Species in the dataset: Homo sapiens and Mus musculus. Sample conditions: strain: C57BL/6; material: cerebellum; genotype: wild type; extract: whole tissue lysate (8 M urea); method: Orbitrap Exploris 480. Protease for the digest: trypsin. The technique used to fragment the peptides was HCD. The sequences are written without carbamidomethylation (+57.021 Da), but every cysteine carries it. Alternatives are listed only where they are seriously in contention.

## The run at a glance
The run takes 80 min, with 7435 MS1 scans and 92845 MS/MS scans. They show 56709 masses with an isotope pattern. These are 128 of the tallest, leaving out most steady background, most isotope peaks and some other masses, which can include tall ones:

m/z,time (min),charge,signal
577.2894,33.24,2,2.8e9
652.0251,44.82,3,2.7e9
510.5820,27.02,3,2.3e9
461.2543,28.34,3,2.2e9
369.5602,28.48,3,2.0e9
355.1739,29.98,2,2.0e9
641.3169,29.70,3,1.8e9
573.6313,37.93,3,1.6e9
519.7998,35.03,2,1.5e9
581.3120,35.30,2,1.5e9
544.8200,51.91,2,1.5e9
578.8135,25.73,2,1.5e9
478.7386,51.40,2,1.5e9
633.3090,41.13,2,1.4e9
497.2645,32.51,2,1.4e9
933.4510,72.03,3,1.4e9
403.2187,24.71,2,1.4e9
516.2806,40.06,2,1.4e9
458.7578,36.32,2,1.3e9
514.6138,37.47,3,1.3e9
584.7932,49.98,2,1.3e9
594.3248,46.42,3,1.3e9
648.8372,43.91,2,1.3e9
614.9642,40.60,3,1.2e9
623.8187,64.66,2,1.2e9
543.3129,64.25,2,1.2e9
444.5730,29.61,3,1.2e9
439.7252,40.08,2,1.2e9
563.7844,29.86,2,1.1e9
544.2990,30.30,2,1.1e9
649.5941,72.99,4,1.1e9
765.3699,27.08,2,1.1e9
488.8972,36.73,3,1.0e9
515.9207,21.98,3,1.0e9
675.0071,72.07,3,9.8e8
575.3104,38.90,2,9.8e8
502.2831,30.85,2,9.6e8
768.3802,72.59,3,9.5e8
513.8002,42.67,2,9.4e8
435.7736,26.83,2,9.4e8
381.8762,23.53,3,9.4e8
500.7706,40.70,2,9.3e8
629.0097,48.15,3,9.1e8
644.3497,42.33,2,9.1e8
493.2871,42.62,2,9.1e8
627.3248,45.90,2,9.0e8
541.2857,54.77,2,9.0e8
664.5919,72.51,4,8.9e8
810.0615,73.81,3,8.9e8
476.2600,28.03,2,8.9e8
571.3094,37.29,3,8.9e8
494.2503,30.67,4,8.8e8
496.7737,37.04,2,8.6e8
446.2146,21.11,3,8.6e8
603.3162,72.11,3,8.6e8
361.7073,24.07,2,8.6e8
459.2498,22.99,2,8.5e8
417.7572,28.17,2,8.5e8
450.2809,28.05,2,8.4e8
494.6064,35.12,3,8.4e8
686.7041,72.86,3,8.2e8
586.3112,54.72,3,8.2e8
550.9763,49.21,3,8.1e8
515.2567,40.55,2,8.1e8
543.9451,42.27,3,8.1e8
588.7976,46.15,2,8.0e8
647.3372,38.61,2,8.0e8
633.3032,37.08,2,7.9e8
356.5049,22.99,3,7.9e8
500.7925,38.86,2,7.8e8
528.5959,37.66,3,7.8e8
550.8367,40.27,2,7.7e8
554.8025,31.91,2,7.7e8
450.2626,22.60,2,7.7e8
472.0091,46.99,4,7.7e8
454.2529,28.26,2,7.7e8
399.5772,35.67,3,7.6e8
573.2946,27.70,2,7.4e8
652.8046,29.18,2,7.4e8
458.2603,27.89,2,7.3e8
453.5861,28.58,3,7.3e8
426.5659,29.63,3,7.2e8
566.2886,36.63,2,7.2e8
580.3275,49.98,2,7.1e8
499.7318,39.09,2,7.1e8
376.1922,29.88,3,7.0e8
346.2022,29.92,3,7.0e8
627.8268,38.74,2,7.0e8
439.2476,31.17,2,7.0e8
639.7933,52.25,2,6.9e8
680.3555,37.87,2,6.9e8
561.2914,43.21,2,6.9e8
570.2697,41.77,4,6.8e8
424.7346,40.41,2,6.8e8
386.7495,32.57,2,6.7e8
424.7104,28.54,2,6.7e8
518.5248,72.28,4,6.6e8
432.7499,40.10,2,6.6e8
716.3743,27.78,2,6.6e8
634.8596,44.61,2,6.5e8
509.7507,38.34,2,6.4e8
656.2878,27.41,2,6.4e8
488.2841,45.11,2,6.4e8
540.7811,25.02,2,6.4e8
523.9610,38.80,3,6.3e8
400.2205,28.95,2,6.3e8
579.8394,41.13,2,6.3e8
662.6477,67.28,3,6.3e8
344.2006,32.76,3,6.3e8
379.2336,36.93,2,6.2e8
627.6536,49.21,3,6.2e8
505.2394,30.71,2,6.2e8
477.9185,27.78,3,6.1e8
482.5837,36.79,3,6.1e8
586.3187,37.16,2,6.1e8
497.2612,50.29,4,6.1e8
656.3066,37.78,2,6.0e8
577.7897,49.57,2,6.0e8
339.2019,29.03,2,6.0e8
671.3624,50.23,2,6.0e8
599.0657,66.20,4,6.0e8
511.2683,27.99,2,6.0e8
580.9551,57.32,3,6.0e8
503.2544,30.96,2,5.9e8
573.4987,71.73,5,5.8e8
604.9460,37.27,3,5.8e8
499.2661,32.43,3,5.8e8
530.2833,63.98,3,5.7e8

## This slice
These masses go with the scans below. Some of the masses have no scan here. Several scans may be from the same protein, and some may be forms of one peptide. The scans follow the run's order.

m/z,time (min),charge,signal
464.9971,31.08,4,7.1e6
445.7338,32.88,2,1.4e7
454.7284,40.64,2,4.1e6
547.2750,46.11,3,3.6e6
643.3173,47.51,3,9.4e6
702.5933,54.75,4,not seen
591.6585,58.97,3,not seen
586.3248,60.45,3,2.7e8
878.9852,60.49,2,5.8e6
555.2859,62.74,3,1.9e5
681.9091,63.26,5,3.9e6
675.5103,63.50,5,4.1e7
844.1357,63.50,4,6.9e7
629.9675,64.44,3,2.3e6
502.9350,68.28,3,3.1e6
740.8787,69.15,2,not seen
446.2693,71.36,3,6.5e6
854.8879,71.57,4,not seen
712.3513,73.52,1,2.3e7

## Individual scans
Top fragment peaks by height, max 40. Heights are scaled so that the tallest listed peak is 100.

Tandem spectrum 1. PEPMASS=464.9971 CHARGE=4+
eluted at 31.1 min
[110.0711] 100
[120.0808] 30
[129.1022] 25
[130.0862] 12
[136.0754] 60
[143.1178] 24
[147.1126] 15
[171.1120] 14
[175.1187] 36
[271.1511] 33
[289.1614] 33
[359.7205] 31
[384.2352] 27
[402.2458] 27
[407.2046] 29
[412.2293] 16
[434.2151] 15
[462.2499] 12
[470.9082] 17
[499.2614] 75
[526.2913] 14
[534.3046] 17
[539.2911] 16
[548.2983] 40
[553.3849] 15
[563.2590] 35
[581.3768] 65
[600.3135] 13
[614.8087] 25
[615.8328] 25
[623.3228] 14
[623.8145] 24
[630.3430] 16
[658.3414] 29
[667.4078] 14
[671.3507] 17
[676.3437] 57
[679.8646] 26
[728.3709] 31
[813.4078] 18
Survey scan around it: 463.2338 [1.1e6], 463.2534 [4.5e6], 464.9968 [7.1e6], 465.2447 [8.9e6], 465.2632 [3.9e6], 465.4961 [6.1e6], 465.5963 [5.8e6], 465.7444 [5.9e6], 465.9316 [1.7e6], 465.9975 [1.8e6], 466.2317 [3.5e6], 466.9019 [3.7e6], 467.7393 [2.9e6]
First choice: RNLDIERPT(-18.01)YTNLNR (confidence 40%); alternatively RNLDIERPTYT(-18.01)NLNR (confidence 30%); alternatively RNLDIE(-18.01)RPTYTNLNR (confidence 15%); alternatively another sequence or form (confidence 15%)
The doubt is over which residue is modified.
Protein: Tubulin alpha-1B chain (Tuba1b, P05213) (or a close relative)
Assigned peaks under the best match:
[110.0711] 100 (unknown)
[120.0808] 30 (unknown)
[129.1022] 25 (unknown)
[130.0862] 12 (unknown)
[136.0754] 60 (Y immonium)
[143.1178] 24 (unknown)
[147.1126] 15 (unknown)
[171.1120] 14 (unknown)
[175.1187] 36 (y1)
[271.1511] 33 (b2)
[289.1614] 33 (y2)
[359.7205] 31 (unknown)
[384.2352] 27 (b3)
[402.2458] 27 (y3)
[407.2046] 29 (unknown)
[412.2293] 16 (unknown)
[434.2151] 15 (unknown)
[462.2499] 12 (unknown)
[470.9082] 17 (unknown)
[499.2614] 75 (b4)
[526.2913] 14 (unknown)
[534.3046] 17 (unknown)
[539.2911] 16 (b9++)
[548.2983] 40 (unknown)
[553.3849] 15 (unknown)
[563.2590] 35 (unknown)
[581.3768] 65 (unknown)
[600.3135] 13 (y5-NH3)
[614.8087] 25 (y10-NH3++)
[615.8328] 25 (unknown)
[623.3228] 14 (y10++)
[623.8145] 24 (unknown)
[630.3430] 16 (unknown)
[658.3414] 29 (unknown)
[667.4078] 14 (unknown)
[671.3507] 17 (b11++)
[676.3437] 57 (unknown)
[679.8646] 26 (y11++)
[728.3709] 31 (b12++)
[813.4078] 18 (unknown)

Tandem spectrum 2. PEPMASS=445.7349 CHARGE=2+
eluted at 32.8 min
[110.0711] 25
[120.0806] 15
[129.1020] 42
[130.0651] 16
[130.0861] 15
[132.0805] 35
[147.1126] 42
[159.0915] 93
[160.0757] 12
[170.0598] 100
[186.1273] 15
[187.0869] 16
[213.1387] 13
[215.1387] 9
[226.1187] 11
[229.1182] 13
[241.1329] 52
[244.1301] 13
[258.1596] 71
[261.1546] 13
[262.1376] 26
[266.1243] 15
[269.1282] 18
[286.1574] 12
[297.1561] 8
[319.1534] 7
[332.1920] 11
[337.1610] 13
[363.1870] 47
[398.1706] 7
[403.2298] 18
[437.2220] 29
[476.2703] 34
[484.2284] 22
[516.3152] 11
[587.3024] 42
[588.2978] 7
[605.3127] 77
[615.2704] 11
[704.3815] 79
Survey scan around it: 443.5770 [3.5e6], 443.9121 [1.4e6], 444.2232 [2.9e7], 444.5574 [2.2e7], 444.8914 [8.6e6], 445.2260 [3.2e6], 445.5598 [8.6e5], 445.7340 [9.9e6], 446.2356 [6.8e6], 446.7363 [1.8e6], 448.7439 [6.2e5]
First choice: WVELTDK (confidence 99%)
Protein: Microtubule-actin cross-linking factor 1, isoforms 1/2/3/4 (Macf1, Q9QXZ0)
Assigned peaks:
[110.0711] 25 (unknown)
[120.0806] 15 (unknown)
[129.1020] 42 (y1-H2O)
[130.0651] 16 (unknown)
[130.0861] 15 (y1-NH3)
[132.0805] 35 (unknown)
[147.1126] 42 (y1)
[159.0915] 93 (W immonium)
[160.0757] 12 (unknown)
[170.0598] 100 (unknown)
[186.1273] 15 (unknown)
[187.0869] 16 (unknown)
[213.1387] 13 (unknown)
[215.1387] 9 (int(LT))
[226.1187] 11 (unknown)
[229.1182] 13 (int(VE))
[241.1329] 52 (unknown)
[244.1301] 13 (y2-H2O)
[258.1596] 71 (a2)
[261.1546] 13 (unknown)
[262.1376] 26 (y2)
[266.1243] 15 (unknown)
[269.1282] 18 (unknown)
[286.1574] 12 (b2)
[297.1561] 8 (unknown)
[319.1534] 7 (unknown)
[332.1920] 11 (unknown)
[337.1610] 13 (unknown)
[363.1870] 47 (y3)
[398.1706] 7 (unknown)
[403.2298] 18 (unknown)
[437.2220] 29 (precursor-NH3++)
[476.2703] 34 (y4)
[484.2284] 22 (unknown)
[516.3152] 11 (unknown)
[587.3024] 42 (y5-H2O)
[588.2978] 7 (unknown)
[605.3127] 77 (y5)
[615.2704] 11 (unknown)
[704.3815] 79 (y6)
Looks chimeric with: HQAFMAELAANK, charge 3, m/z 444.22; its peaks: y2 261.1546, b2 266.1243, y3 332.1920, b3 337.1610, y4 403.2298, b4 484.2284, y5 516.3152, b5 615.2704

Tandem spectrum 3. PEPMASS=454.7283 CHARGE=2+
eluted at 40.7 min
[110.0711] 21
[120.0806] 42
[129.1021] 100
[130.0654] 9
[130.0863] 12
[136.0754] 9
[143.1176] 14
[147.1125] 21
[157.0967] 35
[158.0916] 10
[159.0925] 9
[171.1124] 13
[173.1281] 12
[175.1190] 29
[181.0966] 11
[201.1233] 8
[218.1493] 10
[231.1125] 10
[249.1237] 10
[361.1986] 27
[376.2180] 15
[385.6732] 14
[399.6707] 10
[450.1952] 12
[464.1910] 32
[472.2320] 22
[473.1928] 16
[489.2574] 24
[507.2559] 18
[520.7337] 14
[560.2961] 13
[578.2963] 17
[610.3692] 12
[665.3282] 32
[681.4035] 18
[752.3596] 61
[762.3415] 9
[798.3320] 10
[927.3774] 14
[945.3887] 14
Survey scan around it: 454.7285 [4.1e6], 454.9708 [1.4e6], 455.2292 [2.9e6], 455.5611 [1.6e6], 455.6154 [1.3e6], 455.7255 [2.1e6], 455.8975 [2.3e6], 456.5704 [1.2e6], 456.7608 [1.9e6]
First choice: (+43.01)-LSSAMSAAK (confidence 90%)
Protein: Malate dehydrogenase, cytoplasmic (Mdh1, P14152)
Assigned peaks:
[110.0711] 21 (unknown)
[120.0806] 42 (unknown)
[129.1021] 100 (a1)
[130.0654] 9 (unknown)
[130.0863] 12 (y1-NH3)
[136.0754] 9 (unknown)
[143.1176] 14 (unknown)
[147.1125] 21 (y1)
[157.0967] 35 (b1)
[158.0916] 10 (unknown)
[159.0925] 9 (unknown)
[171.1124] 13 (unknown)
[173.1281] 12 (unknown)
[175.1190] 29 (unknown)
[181.0966] 11 (unknown)
[201.1233] 8 (y2-NH3)
[218.1493] 10 (y2)
[231.1125] 10 (unknown)
[249.1237] 10 (unknown)
[361.1986] 27 (unknown)
[376.2180] 15 (y4)
[385.6732] 14 (unknown)
[399.6707] 10 (unknown)
[450.1952] 12 (unknown)
[464.1910] 32 (unknown)
[472.2320] 22 (unknown)
[473.1928] 16 (unknown)
[489.2574] 24 (unknown)
[507.2559] 18 (y5)
[520.7337] 14 (unknown)
[560.2961] 13 (unknown)
[578.2963] 17 (y6)
[610.3692] 12 (unknown)
[665.3282] 32 (y7)
[681.4035] 18 (unknown)
[752.3596] 61 (y8)
[762.3415] 9 (b8)
[798.3320] 10 (unknown)
[927.3774] 14 (unknown)
[945.3887] 14 (unknown)

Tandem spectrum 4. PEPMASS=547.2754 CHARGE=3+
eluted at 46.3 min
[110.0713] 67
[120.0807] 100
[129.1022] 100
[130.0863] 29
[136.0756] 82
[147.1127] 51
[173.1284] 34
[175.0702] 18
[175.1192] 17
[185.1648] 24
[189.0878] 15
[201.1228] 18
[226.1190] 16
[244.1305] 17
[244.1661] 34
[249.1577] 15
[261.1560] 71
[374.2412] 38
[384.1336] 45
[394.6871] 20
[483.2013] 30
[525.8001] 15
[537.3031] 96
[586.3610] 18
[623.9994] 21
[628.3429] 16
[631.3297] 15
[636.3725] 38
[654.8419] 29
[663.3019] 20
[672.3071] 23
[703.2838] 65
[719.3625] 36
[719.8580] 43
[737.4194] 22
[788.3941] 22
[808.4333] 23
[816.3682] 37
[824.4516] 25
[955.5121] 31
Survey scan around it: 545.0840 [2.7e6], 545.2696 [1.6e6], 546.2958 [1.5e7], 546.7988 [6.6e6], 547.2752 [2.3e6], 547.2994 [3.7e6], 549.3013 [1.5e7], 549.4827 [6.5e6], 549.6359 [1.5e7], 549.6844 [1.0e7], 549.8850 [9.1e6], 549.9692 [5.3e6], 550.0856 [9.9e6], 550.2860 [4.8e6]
First choice: MDHVYGLSTVYLNK (confidence 99%)
Protein: Microtubule-actin cross-linking factor 1, isoforms 1/2/3/4 (Macf1, Q9QXZ0)
Assigned peaks:
[110.0713] 67 (H immonium)
[120.0807] 100 (unknown)
[129.1022] 100 (y1-H2O)
[130.0863] 29 (y1-NH3)
[136.0756] 82 (Y immonium)
[147.1127] 51 (y1)
[173.1284] 34 (int(LS-CO))
[175.0702] 18 (unknown)
[175.1192] 17 (unknown)
[185.1648] 24 (unknown)
[189.0878] 15 (int(ST))
[201.1228] 18 (int(LS))
[226.1190] 16 (unknown)
[244.1305] 17 (y2-NH3)
[244.1661] 34 (unknown)
[249.1577] 15 (unknown)
[261.1560] 71 (y2)
[374.2412] 38 (y3)
[384.1336] 45 (b3)
[394.6871] 20 (unknown)
[483.2013] 30 (b4)
[525.8001] 15 (unknown)
[537.3031] 96 (y4)
[586.3610] 18 (unknown)
[623.9994] 21 (unknown)
[628.3429] 16 (unknown)
[631.3297] 15 (unknown)
[636.3725] 38 (y5)
[654.8419] 29 (unknown)
[663.3019] 20 (unknown)
[672.3071] 23 (unknown)
[703.2838] 65 (b6)
[719.3625] 36 (unknown)
[719.8580] 43 (unknown)
[737.4194] 22 (y6)
[788.3941] 22 (unknown)
[808.4333] 23 (unknown)
[816.3682] 37 (b7)
[824.4516] 25 (y7)
[955.5121] 31 (unknown)

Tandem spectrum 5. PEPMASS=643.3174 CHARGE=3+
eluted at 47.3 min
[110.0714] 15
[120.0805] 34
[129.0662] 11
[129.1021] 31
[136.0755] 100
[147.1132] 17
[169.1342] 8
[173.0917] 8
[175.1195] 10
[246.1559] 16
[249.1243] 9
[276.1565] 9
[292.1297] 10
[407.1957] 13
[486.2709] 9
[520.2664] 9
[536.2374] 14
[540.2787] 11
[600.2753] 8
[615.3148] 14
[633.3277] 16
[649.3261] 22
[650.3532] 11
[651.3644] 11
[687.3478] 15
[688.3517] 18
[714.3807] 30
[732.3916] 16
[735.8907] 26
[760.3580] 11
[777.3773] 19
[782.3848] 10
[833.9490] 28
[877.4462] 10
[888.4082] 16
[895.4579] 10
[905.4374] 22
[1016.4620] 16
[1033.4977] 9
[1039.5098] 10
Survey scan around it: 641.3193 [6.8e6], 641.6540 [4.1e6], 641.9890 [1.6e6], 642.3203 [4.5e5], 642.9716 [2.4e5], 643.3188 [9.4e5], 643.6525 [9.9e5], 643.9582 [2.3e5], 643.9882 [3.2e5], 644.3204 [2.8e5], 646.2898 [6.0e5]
First choice: EFKVEVYQQQIEMEK (confidence 99%)
Protein: Microtubule-actin cross-linking factor 1, isoforms 1/2/3/4 (Macf1, Q9QXZ0)
Assigned peaks:
[110.0714] 15 (unknown)
[120.0805] 34 (F immonium)
[129.0662] 11 (unknown)
[129.1021] 31 (y1-H2O)
[136.0755] 100 (Y immonium)
[147.1132] 17 (y1)
[169.1342] 8 (unknown)
[173.0917] 8 (unknown)
[175.1195] 10 (unknown)
[246.1559] 16 (unknown)
[249.1243] 9 (a2)
[276.1565] 9 (y2)
[292.1297] 10 (int(YQ))
[407.1957] 13 (y3)
[486.2709] 9 (b4-H2O)
[520.2664] 9 (unknown)
[536.2374] 14 (y4)
[540.2787] 11 (unknown)
[600.2753] 8 (unknown)
[615.3148] 14 (b5-H2O)
[633.3277] 16 (b5)
[649.3261] 22 (y5)
[650.3532] 11 (unknown)
[651.3644] 11 (unknown)
[687.3478] 15 (unknown)
[688.3517] 18 (b11-NH3++)
[714.3807] 30 (b6-H2O)
[732.3916] 16 (b6)
[735.8907] 26 (unknown)
[760.3580] 11 (y6-NH3)
[777.3773] 19 (y6)
[782.3848] 10 (unknown)
[833.9490] 28 (unknown)
[877.4462] 10 (b7-H2O)
[888.4082] 16 (y7-NH3)
[895.4579] 10 (b7)
[905.4374] 22 (y7)
[1016.4620] 16 (y8-NH3)
[1033.4977] 9 (y8)
[1039.5098] 10 (unknown)

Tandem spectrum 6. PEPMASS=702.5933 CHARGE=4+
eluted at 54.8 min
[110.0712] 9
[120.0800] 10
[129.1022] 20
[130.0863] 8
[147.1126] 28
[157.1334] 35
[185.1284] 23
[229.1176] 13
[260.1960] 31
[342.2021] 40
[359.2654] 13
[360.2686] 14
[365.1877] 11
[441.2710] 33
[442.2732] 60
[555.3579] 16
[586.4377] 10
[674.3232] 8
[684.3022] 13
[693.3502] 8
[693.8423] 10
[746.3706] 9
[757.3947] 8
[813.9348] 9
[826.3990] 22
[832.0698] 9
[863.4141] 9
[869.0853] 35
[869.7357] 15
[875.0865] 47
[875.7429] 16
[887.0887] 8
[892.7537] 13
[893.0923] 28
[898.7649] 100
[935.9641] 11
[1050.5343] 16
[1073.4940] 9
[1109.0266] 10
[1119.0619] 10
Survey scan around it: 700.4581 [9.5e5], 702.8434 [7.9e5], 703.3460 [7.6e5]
First choice: IAEQEHTQEDLQHLRSDLDAISMK (confidence 90%)
Protein: Microtubule-actin cross-linking factor 1, isoforms 1/2/3/4 (Macf1, Q9QXZ0)
Assigned peaks:
[110.0712] 9 (H immonium)
[120.0800] 10 (unknown)
[129.1022] 20 (y1-H2O)
[130.0863] 8 (y1-NH3)
[147.1126] 28 (y1)
[157.1334] 35 (a2)
[185.1284] 23 (b2)
[229.1176] 13 (int(DL))
[260.1960] 31 (unknown)
[342.2021] 40 (unknown)
[359.2654] 13 (unknown)
[360.2686] 14 (unknown)
[365.1877] 11 (y3)
[441.2710] 33 (unknown)
[442.2732] 60 (unknown)
[555.3579] 16 (unknown)
[586.4377] 10 (unknown)
[674.3232] 8 (y23++++)
[684.3022] 13 (unknown)
[693.3502] 8 (unknown)
[693.8423] 10 (unknown)
[746.3706] 9 (y19+++)
[757.3947] 8 (y13++)
[813.9348] 9 (y14++)
[826.3990] 22 (unknown)
[832.0698] 9 (y21+++)
[863.4141] 9 (unknown)
[869.0853] 35 (unknown)
[869.7357] 15 (unknown)
[875.0865] 47 (y22+++)
[875.7429] 16 (unknown)
[887.0887] 8 (unknown)
[892.7537] 13 (unknown)
[893.0923] 28 (unknown)
[898.7649] 100 (y23+++)
[935.9641] 11 (y16++)
[1050.5343] 16 (unknown)
[1073.4940] 9 (unknown)
[1109.0266] 10 (unknown)
[1119.0619] 10 (y19++)

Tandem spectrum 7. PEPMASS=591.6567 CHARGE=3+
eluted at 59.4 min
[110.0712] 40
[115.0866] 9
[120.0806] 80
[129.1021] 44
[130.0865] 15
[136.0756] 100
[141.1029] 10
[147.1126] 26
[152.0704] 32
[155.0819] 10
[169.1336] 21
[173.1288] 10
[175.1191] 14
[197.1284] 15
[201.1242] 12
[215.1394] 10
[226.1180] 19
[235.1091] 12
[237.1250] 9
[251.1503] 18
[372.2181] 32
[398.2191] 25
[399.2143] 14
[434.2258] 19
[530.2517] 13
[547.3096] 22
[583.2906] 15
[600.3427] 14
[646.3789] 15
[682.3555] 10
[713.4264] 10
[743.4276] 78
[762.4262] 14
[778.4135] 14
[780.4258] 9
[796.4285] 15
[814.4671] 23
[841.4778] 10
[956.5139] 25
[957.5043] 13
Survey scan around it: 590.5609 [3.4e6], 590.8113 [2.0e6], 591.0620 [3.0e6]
First choice: not identified

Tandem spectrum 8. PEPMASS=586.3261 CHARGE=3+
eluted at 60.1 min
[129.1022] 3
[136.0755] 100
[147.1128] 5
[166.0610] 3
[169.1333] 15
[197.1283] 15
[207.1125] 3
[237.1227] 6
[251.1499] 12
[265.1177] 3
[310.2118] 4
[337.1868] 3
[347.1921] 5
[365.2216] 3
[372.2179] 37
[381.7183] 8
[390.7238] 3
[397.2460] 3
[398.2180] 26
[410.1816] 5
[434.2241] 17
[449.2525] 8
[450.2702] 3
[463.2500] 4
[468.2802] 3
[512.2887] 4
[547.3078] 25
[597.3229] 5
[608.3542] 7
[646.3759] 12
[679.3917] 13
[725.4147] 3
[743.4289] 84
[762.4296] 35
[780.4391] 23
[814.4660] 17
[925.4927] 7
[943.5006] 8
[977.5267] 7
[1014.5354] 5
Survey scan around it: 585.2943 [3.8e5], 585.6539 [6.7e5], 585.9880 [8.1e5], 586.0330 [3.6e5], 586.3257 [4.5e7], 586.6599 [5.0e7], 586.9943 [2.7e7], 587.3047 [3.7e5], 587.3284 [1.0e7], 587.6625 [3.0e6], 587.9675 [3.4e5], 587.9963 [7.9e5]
First choice: IHFPLATYAPVISAEK (confidence 99%)
Protein: Tubulin alpha-1B chain (Tuba1b, P05213) (or a close relative)
Assigned peaks:
[129.1022] 3 (y1-H2O)
[136.0755] 100 (Y immonium)
[147.1128] 5 (y1)
[166.0610] 3 (unknown)
[169.1333] 15 (int(PV-CO))
[197.1283] 15 (int(PV))
[207.1125] 3 (unknown)
[237.1227] 6 (int(TY-CO))
[251.1499] 12 (b2)
[265.1177] 3 (int(TY))
[310.2118] 4 (int(PVI))
[337.1868] 3 (unknown)
[347.1921] 5 (y3)
[365.2216] 3 (unknown)
[372.2179] 37 (y7++)
[381.7183] 8 (b7-H2O++)
[390.7238] 3 (b7++)
[397.2460] 3 (int(PVIS))
[398.2180] 26 (b3)
[410.1816] 5 (unknown)
[434.2241] 17 (y4)
[449.2525] 8 (unknown)
[450.2702] 3 (unknown)
[463.2500] 4 (b8-H2O++)
[468.2802] 3 (int(PVISA))
[512.2887] 4 (unknown)
[547.3078] 25 (y5)
[597.3229] 5 (int(PVISAE))
[608.3542] 7 (b5)
[646.3759] 12 (y6)
[679.3917] 13 (b6)
[725.4147] 3 (y7-H2O)
[743.4289] 84 (y7)
[762.4296] 35 (b7-H2O)
[780.4391] 23 (b7)
[814.4660] 17 (y8)
[925.4927] 7 (b8-H2O)
[943.5006] 8 (b8)
[977.5267] 7 (y9)
[1014.5354] 5 (b9)

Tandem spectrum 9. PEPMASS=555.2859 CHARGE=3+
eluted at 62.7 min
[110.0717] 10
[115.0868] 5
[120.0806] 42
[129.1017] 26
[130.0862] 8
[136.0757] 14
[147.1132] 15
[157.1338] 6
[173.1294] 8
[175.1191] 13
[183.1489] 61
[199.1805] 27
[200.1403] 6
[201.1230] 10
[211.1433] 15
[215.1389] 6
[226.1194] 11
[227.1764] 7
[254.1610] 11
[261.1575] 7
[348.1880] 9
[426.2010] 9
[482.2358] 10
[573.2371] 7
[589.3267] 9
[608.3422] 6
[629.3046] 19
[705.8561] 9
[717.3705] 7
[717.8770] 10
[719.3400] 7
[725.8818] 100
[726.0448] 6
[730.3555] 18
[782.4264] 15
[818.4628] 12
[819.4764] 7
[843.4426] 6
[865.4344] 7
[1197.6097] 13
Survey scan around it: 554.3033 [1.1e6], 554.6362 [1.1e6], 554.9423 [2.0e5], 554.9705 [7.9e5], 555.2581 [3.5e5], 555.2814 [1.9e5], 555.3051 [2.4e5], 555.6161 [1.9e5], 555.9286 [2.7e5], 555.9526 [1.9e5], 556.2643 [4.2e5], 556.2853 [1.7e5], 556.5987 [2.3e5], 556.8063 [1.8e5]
First choice: LLPQAEM(+15.99)FEQLSNK (confidence 90%)
Protein: Microtubule-actin cross-linking factor 1, isoforms 1/2/3/4 (Macf1, Q9QXZ0)
Assigned peaks:
[110.0717] 10 (unknown)
[115.0868] 5 (unknown)
[120.0806] 42 (F immonium)
[129.1017] 26 (y1-H2O)
[130.0862] 8 (y1-NH3)
[136.0757] 14 (unknown)
[147.1132] 15 (y1)
[157.1338] 6 (unknown)
[173.1294] 8 (unknown)
[175.1191] 13 (unknown)
[183.1489] 61 (unknown)
[199.1805] 27 (a2)
[200.1403] 6 (unknown)
[201.1230] 10 (unknown)
[211.1433] 15 (unknown)
[215.1389] 6 (unknown)
[226.1194] 11 (unknown)
[227.1764] 7 (b2)
[254.1610] 11 (unknown)
[261.1575] 7 (y2)
[348.1880] 9 (y3)
[426.2010] 9 (int(PQAE))
[482.2358] 10 (unknown)
[573.2371] 7 (int(PQAEM(+15.99)))
[589.3267] 9 (y5)
[608.3422] 6 (unknown)
[629.3046] 19 (unknown)
[705.8561] 9 (unknown)
[717.3705] 7 (unknown)
[717.8770] 10 (unknown)
[719.3400] 7 (y12++)
[725.8818] 100 (unknown)
[726.0448] 6 (unknown)
[730.3555] 18 (unknown)
[782.4264] 15 (unknown)
[818.4628] 12 (unknown)
[819.4764] 7 (unknown)
[843.4426] 6 (unknown)
[865.4344] 7 (y7)
[1197.6097] 13 (unknown)

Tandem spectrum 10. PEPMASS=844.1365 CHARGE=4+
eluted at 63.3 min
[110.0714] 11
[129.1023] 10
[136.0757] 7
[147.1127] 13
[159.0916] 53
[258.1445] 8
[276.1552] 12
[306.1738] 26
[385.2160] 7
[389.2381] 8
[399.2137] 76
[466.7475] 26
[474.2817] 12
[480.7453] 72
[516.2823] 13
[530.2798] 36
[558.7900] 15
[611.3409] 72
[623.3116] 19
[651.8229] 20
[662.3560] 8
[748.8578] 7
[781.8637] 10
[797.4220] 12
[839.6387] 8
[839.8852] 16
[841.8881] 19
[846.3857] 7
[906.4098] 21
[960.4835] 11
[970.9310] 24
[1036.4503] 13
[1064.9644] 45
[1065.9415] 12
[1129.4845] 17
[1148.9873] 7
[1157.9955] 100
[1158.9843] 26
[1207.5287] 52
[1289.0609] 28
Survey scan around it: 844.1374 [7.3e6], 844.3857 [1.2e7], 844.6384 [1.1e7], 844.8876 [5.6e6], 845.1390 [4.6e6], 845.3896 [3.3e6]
First choice: RAFVHWYVGEGMEEGEFSEAREDMAALEK (confidence 99%)
Protein: Tubulin alpha-1B chain (Tuba1b, P05213) (or a close relative)
Assigned peaks:
[110.0714] 11 (H immonium)
[129.1023] 10 (y1-H2O)
[136.0757] 7 (Y immonium)
[147.1127] 13 (y1)
[159.0916] 53 (W immonium)
[258.1445] 8 (y2-H2O)
[276.1552] 12 (y2)
[306.1738] 26 (b5++)
[385.2160] 7 (unknown)
[389.2381] 8 (y3)
[399.2137] 76 (b6++)
[466.7475] 26 (unknown)
[474.2817] 12 (b4)
[480.7453] 72 (b7++)
[516.2823] 13 (unknown)
[530.2798] 36 (b8++)
[558.7900] 15 (b9++)
[611.3409] 72 (b5)
[623.3116] 19 (b10++)
[651.8229] 20 (b11++)
[662.3560] 8 (y6)
[748.8578] 7 (y13++)
[781.8637] 10 (b13++)
[797.4220] 12 (b6)
[839.6387] 8 (precursor-H2O++++)
[839.8852] 16 (precursor-NH3++++)
[841.8881] 19 (y15++)
[846.3857] 7 (b14++)
[906.4098] 21 (unknown)
[960.4835] 11 (b7)
[970.9310] 24 (y17++)
[1036.4503] 13 (y18++)
[1064.9644] 45 (y19++)
[1065.9415] 12 (unknown)
[1129.4845] 17 (y20++)
[1148.9873] 7 (y21-H2O++)
[1157.9955] 100 (y21++)
[1158.9843] 26 (unknown)
[1207.5287] 52 (y22++)
[1289.0609] 28 (y23++)

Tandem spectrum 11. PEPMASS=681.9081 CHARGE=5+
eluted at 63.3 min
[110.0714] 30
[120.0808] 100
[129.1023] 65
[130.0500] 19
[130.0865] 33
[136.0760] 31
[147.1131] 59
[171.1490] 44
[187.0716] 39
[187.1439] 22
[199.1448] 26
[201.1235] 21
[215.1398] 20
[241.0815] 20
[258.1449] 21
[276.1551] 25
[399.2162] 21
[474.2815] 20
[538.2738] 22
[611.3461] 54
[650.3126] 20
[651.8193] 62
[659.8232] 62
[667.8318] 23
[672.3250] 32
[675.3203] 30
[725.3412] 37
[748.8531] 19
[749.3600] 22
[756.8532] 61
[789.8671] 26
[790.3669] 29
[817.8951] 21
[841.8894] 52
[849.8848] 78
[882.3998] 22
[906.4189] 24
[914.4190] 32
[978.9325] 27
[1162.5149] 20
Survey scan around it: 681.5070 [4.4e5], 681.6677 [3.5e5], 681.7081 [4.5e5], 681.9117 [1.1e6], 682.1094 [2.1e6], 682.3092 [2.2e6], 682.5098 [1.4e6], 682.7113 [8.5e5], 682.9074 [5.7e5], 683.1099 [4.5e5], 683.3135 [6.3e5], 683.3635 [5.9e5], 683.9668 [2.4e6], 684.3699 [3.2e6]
Compared with scan 10, this peptide measures about 31.99 Da heavier. The peaks in common include that scan's b4, b5, b6++, b11++, y1 and y2.
First choice: RAFVHWYVGEGM(+15.99)EEGEFSEAREDM(+15.99)AALEK (confidence 90%)
Protein: Tubulin alpha-1B chain (Tuba1b, P05213) (or a close relative)
Assigned peaks:
[110.0714] 30 (H immonium)
[120.0808] 100 (F immonium)
[129.1023] 65 (y1-H2O)
[130.0500] 19 (unknown)
[130.0865] 33 (y1-NH3)
[136.0760] 31 (Y immonium)
[147.1131] 59 (y1)
[171.1490] 44 (unknown)
[187.0716] 39 (int(GE))
[187.1439] 22 (unknown)
[199.1448] 26 (unknown)
[201.1235] 21 (unknown)
[215.1398] 20 (unknown)
[241.0815] 20 (unknown)
[258.1449] 21 (y2-H2O)
[276.1551] 25 (y2)
[399.2162] 21 (b6++)
[474.2815] 20 (b4)
[538.2738] 22 (unknown)
[611.3461] 54 (b5)
[650.3126] 20 (unknown)
[651.8193] 62 (b11++)
[659.8232] 62 (unknown)
[667.8318] 23 (unknown)
[672.3250] 32 (unknown)
[675.3203] 30 (unknown)
[725.3412] 37 (b12++)
[748.8531] 19 (unknown)
[749.3600] 22 (unknown)
[756.8532] 61 (y13++)
[789.8671] 26 (b13++)
[790.3669] 29 (b13++ isotope)
[817.8951] 21 (unknown)
[841.8894] 52 (unknown)
[849.8848] 78 (y15++)
[882.3998] 22 (unknown)
[906.4189] 24 (unknown)
[914.4190] 32 (y16++)
[978.9325] 27 (y17++)
[1162.5149] 20 (unknown)

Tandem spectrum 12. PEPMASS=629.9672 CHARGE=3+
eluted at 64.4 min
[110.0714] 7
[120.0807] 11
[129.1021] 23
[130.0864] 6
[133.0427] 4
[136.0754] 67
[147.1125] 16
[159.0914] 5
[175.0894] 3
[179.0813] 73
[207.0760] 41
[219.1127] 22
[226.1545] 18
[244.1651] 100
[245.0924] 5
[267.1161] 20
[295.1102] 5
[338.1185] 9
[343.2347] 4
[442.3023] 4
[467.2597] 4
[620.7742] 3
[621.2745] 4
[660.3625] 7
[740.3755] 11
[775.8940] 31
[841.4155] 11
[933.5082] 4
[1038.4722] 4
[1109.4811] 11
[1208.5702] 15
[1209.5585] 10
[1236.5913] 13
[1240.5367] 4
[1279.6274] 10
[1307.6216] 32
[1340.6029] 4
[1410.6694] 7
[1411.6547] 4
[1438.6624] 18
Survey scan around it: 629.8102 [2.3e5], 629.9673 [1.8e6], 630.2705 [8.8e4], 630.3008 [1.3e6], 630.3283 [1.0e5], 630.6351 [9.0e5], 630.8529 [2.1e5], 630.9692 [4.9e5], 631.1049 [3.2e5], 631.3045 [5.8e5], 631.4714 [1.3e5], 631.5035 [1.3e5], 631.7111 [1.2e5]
First choice: (+43.01)-YMACCLLYRGDVVPK (confidence 90%)
Protein: Tubulin alpha-1B chain (Tuba1b, P05213) (or a close relative)
Assigned peaks:
[110.0714] 7 (unknown)
[120.0807] 11 (unknown)
[129.1021] 23 (y1-H2O)
[130.0864] 6 (y1-NH3)
[133.0427] 4 (C(cam) immonium)
[136.0754] 67 (Y immonium)
[147.1125] 16 (y1)
[159.0914] 5 (unknown)
[175.0894] 3 (unknown)
[179.0813] 73 (a1)
[207.0760] 41 (b1)
[219.1127] 22 (unknown)
[226.1545] 18 (y2-H2O)
[244.1651] 100 (y2)
[245.0924] 5 (unknown)
[267.1161] 20 (unknown)
[295.1102] 5 (unknown)
[338.1185] 9 (b2)
[343.2347] 4 (y3)
[442.3023] 4 (y4)
[467.2597] 4 (y8++)
[620.7742] 3 (unknown)
[621.2745] 4 (unknown)
[660.3625] 7 (y11++)
[740.3755] 11 (y12++)
[775.8940] 31 (y13++)
[841.4155] 11 (y14++)
[933.5082] 4 (y8)
[1038.4722] 4 (unknown)
[1109.4811] 11 (unknown)
[1208.5702] 15 (unknown)
[1209.5585] 10 (unknown)
[1236.5913] 13 (unknown)
[1240.5367] 4 (unknown)
[1279.6274] 10 (unknown)
[1307.6216] 32 (unknown)
[1340.6029] 4 (unknown)
[1410.6694] 7 (unknown)
[1411.6547] 4 (unknown)
[1438.6624] 18 (unknown)

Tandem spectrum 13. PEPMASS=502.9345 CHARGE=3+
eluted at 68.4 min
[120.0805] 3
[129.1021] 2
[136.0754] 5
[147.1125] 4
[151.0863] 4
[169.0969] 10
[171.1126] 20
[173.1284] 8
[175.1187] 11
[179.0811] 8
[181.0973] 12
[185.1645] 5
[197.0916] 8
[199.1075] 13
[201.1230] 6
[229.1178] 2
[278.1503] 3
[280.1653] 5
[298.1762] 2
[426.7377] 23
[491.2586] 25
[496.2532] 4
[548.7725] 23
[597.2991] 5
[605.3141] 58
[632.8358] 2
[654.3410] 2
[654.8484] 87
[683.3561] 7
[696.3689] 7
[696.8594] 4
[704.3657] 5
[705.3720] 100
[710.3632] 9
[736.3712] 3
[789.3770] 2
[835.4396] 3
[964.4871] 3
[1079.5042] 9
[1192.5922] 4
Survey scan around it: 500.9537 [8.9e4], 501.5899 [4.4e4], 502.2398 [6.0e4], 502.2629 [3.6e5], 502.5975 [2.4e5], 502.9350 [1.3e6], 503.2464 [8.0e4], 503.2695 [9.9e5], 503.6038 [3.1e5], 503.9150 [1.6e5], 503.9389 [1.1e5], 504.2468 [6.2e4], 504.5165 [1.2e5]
First choice: PTVIDEVRTGTYR (confidence 99%)
Protein: Tubulin alpha-1B chain (Tuba1b, P05213) (or a close relative)
Assigned peaks:
[120.0805] 3 (unknown)
[129.1021] 2 (unknown)
[136.0754] 5 (Y immonium)
[147.1125] 4 (unknown)
[151.0863] 4 (unknown)
[169.0969] 10 (unknown)
[171.1126] 20 (a2)
[173.1284] 8 (int(TV-CO))
[175.1187] 11 (y1)
[179.0811] 8 (unknown)
[181.0973] 12 (b2-H2O)
[185.1645] 5 (unknown)
[197.0916] 8 (unknown)
[199.1075] 13 (b2)
[201.1230] 6 (int(TV))
[229.1178] 2 (int(ID))
[278.1503] 3 (unknown)
[280.1653] 5 (b3-H2O)
[298.1762] 2 (b3)
[426.7377] 23 (y7++)
[491.2586] 25 (y8++)
[496.2532] 4 (y4)
[548.7725] 23 (y9++)
[597.2991] 5 (y5)
[605.3141] 58 (y10++)
[632.8358] 2 (unknown)
[654.3410] 2 (unknown)
[654.8484] 87 (y11++)
[683.3561] 7 (unknown)
[696.3689] 7 (y12-H2O++)
[696.8594] 4 (y12-NH3++)
[704.3657] 5 (unknown)
[705.3720] 100 (y12++)
[710.3632] 9 (unknown)
[736.3712] 3 (y6-NH3)
[789.3770] 2 (unknown)
[835.4396] 3 (y7-NH3)
[964.4871] 3 (y8-NH3)
[1079.5042] 9 (y9-NH3)
[1192.5922] 4 (y10-NH3)

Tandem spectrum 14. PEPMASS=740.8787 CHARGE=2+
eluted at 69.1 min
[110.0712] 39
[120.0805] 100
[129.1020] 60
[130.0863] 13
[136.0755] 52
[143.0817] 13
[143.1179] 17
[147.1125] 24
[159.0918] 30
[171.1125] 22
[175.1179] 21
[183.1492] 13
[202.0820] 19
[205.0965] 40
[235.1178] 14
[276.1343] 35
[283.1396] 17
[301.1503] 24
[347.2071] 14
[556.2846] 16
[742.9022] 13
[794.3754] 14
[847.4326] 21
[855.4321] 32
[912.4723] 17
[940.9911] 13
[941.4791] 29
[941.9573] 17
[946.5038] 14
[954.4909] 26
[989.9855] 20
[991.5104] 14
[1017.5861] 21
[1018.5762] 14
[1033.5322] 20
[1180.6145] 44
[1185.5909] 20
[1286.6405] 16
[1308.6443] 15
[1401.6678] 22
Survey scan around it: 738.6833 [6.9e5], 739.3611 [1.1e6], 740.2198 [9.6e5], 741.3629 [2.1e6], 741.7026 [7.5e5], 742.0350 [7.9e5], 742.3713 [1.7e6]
First choice: NSVFSVLDEEITK (confidence 99%)
Protein: Microtubule-actin cross-linking factor 1, isoforms 1/2/3/4 (Macf1, Q9QXZ0)
Assigned peaks:
[110.0712] 39 (unknown)
[120.0805] 100 (F immonium)
[129.1020] 60 (y1-H2O)
[130.0863] 13 (y1-NH3)
[136.0755] 52 (unknown)
[143.0817] 13 (unknown)
[143.1179] 17 (unknown)
[147.1125] 24 (y1)
[159.0918] 30 (unknown)
[171.1125] 22 (unknown)
[175.1179] 21 (unknown)
[183.1492] 13 (unknown)
[202.0820] 19 (b2)
[205.0965] 40 (unknown)
[235.1178] 14 (unknown)
[276.1343] 35 (unknown)
[283.1396] 17 (b3-H2O)
[301.1503] 24 (b3)
[347.2071] 14 (unknown)
[556.2846] 16 (unknown)
[742.9022] 13 (unknown)
[794.3754] 14 (unknown)
[847.4326] 21 (y7)
[855.4321] 32 (unknown)
[912.4723] 17 (unknown)
[940.9911] 13 (unknown)
[941.4791] 29 (unknown)
[941.9573] 17 (unknown)
[946.5038] 14 (y8)
[954.4909] 26 (unknown)
[989.9855] 20 (unknown)
[991.5104] 14 (unknown)
[1017.5861] 21 (unknown)
[1018.5762] 14 (unknown)
[1033.5322] 20 (y9)
[1180.6145] 44 (y10)
[1185.5909] 20 (unknown)
[1286.6405] 16 (unknown)
[1308.6443] 15 (unknown)
[1401.6678] 22 (unknown)
Looks chimeric with: FGAVFLWDTGSSVGEITGHNK, charge 3, m/z 741.37; its peaks: b2 205.0965, b3 276.1343, y5 556.2846, y8 855.4321, y12 1185.5909

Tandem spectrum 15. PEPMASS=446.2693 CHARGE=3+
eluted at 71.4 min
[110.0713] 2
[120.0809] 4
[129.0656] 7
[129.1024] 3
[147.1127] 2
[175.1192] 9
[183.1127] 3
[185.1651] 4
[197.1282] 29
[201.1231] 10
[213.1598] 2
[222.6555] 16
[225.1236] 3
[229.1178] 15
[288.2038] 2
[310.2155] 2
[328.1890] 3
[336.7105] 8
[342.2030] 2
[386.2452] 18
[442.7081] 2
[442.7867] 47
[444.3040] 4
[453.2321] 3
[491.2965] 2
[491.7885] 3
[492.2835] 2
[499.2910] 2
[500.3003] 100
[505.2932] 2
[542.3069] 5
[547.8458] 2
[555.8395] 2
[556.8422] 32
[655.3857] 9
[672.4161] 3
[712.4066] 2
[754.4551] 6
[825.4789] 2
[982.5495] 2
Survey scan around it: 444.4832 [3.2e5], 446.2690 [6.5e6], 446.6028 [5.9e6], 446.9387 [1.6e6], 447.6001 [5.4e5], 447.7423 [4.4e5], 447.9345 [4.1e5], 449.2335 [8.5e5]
First choice: (-18.01)-EIIDLVLDRIR (confidence 75%); alternatively another sequence or form (confidence 25%)
Protein: Tubulin alpha-1B chain (Tuba1b, P05213) (or a close relative), if the peptide is right
Assigned peaks:
[110.0713] 2 (unknown)
[120.0809] 4 (unknown)
[129.0656] 7 (unknown)
[129.1024] 3 (unknown)
[147.1127] 2 (unknown)
[175.1192] 9 (y1)
[183.1127] 3 (unknown)
[185.1651] 4 (int(LV-CO))
[197.1282] 29 (a2)
[201.1231] 10 (int(ID-CO))
[213.1598] 2 (int(LV))
[222.6555] 16 (y3++)
[225.1236] 3 (b2)
[229.1178] 15 (int(ID))
[288.2038] 2 (y2)
[310.2155] 2 (a3)
[328.1890] 3 (int(DLV))
[336.7105] 8 (y5++)
[342.2030] 2 (int(IID))
[386.2452] 18 (y6++)
[442.7081] 2 (unknown)
[442.7867] 47 (y7++)
[444.3040] 4 (y3)
[453.2321] 3 (b4)
[491.2965] 2 (y8-H2O++)
[491.7885] 3 (y8-NH3++)
[492.2835] 2 (unknown)
[499.2910] 2 (unknown)
[500.3003] 100 (y8++)
[505.2932] 2 (unknown)
[542.3069] 5 (y4-NH3)
[547.8458] 2 (unknown)
[555.8395] 2 (unknown)
[556.8422] 32 (y9++)
[655.3857] 9 (y5-NH3)
[672.4161] 3 (y5)
[712.4066] 2 (unknown)
[754.4551] 6 (y6-NH3)
[825.4789] 2 (unknown)
[982.5495] 2 (unknown)

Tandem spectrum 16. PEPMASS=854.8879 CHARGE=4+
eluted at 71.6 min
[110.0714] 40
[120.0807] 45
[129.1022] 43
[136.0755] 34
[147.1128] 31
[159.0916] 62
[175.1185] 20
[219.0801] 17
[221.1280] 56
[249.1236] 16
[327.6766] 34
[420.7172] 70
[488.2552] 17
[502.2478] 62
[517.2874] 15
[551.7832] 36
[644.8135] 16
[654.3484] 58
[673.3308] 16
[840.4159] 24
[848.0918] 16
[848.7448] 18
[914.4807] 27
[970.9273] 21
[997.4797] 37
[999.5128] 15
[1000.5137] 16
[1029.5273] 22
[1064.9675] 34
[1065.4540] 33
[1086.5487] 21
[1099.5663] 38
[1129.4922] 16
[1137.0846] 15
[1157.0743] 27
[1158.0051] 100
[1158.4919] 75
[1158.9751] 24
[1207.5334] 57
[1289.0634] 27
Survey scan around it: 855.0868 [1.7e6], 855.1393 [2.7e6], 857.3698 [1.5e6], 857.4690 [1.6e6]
First choice: (+43.01)-RAFVHWYVGEGMEEGEFSEAREDMAALEK (confidence 30%); alternatively another sequence or form (confidence 70%)
Protein: Tubulin alpha-1B chain (Tuba1b, P05213) (or a close relative), if the peptide is right
Assigned peaks:
[110.0714] 40 (H immonium)
[120.0807] 45 (F immonium)
[129.1022] 43 (y1-H2O)
[136.0755] 34 (Y immonium)
[147.1128] 31 (y1)
[159.0916] 62 (W immonium)
[175.1185] 20 (unknown)
[219.0801] 17 (unknown)
[221.1280] 56 (unknown)
[249.1236] 16 (unknown)
[327.6766] 34 (b5++)
[420.7172] 70 (b6++)
[488.2552] 17 (unknown)
[502.2478] 62 (b7++)
[517.2874] 15 (b4)
[551.7832] 36 (b8++)
[644.8135] 16 (b10++)
[654.3484] 58 (b5)
[673.3308] 16 (b11++)
[840.4159] 24 (b6)
[848.0918] 16 (unknown)
[848.7448] 18 (unknown)
[914.4807] 27 (unknown)
[970.9273] 21 (y17++)
[997.4797] 37 (unknown)
[999.5128] 15 (unknown)
[1000.5137] 16 (unknown)
[1029.5273] 22 (unknown)
[1064.9675] 34 (y19++)
[1065.4540] 33 (unknown)
[1086.5487] 21 (unknown)
[1099.5663] 38 (unknown)
[1129.4922] 16 (y20++)
[1137.0846] 15 (unknown)
[1157.0743] 27 (unknown)
[1158.0051] 100 (y21++)
[1158.4919] 75 (unknown)
[1158.9751] 24 (unknown)
[1207.5334] 57 (y22++)
[1289.0634] 27 (y23++)

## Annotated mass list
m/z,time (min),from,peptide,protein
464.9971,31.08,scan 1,RNLDIERPT(-18.01)YTNLNR (site uncertain),Tuba1b (or a close relative)
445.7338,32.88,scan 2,WVELTDK,Macf1
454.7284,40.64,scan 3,(+43.01)-LSSAMSAAK,Mdh1
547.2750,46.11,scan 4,MDHVYGLSTVYLNK,Macf1
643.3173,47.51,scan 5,EFKVEVYQQQIEMEK,Macf1
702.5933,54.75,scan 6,IAEQEHTQEDLQHLRSDLDAISMK,Macf1
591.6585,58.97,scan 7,unknown,-
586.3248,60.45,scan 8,IHFPLATYAPVISAEK,Tuba1b (or a close relative)
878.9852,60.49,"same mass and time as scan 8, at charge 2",IHFPLATYAPVISAEK,Tuba1b (or a close relative)
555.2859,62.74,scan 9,LLPQAEM(+15.99)FEQLSNK,Macf1
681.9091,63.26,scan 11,RAFVHWYVGEGM(+15.99)EEGEFSEAREDM(+15.99)AALEK,Tuba1b (or a close relative)
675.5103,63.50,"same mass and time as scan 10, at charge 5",RAFVHWYVGEGMEEGEFSEAREDMAALEK,Tuba1b (or a close relative)
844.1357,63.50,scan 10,RAFVHWYVGEGMEEGEFSEAREDMAALEK,Tuba1b (or a close relative)
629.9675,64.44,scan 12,(+43.01)-YMACCLLYRGDVVPK,Tuba1b (or a close relative)
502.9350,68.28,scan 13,PTVIDEVRTGTYR,Tuba1b (or a close relative)
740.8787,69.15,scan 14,NSVFSVLDEEITK,Macf1
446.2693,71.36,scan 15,(-18.01)-EIIDLVLDRIR (uncertain),"Tuba1b (or a close relative), if the peptide is right"
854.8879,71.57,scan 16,(+43.01)-RAFVHWYVGEGMEEGEFSEAREDMAALEK (only a guess),"Tuba1b (or a close relative), if the peptide is right"
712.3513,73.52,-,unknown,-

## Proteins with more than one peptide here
- Scans 1, 8, 10, 11, 12 and 13: 5 peptides of Tubulin alpha-1B chain (Tuba1b, P05213). These scans cover residues 72-84, 215-229, 265-280, 312-326 and 402-430 of its 451 residues. Each could also come from a close relative. Scans 15 and 16 may belong here too.
- Scans 2, 4, 5, 6, 9 and 14: 6 peptides of Microtubule-actin cross-linking factor 1, isoforms 1/2/3/4 (Macf1, Q9QXZ0). These scans cover residues 1091-1114, 1142-1155, 1211-1223, 4181-4194, 4628-4634 and 6114-6128 of its 7354 residues.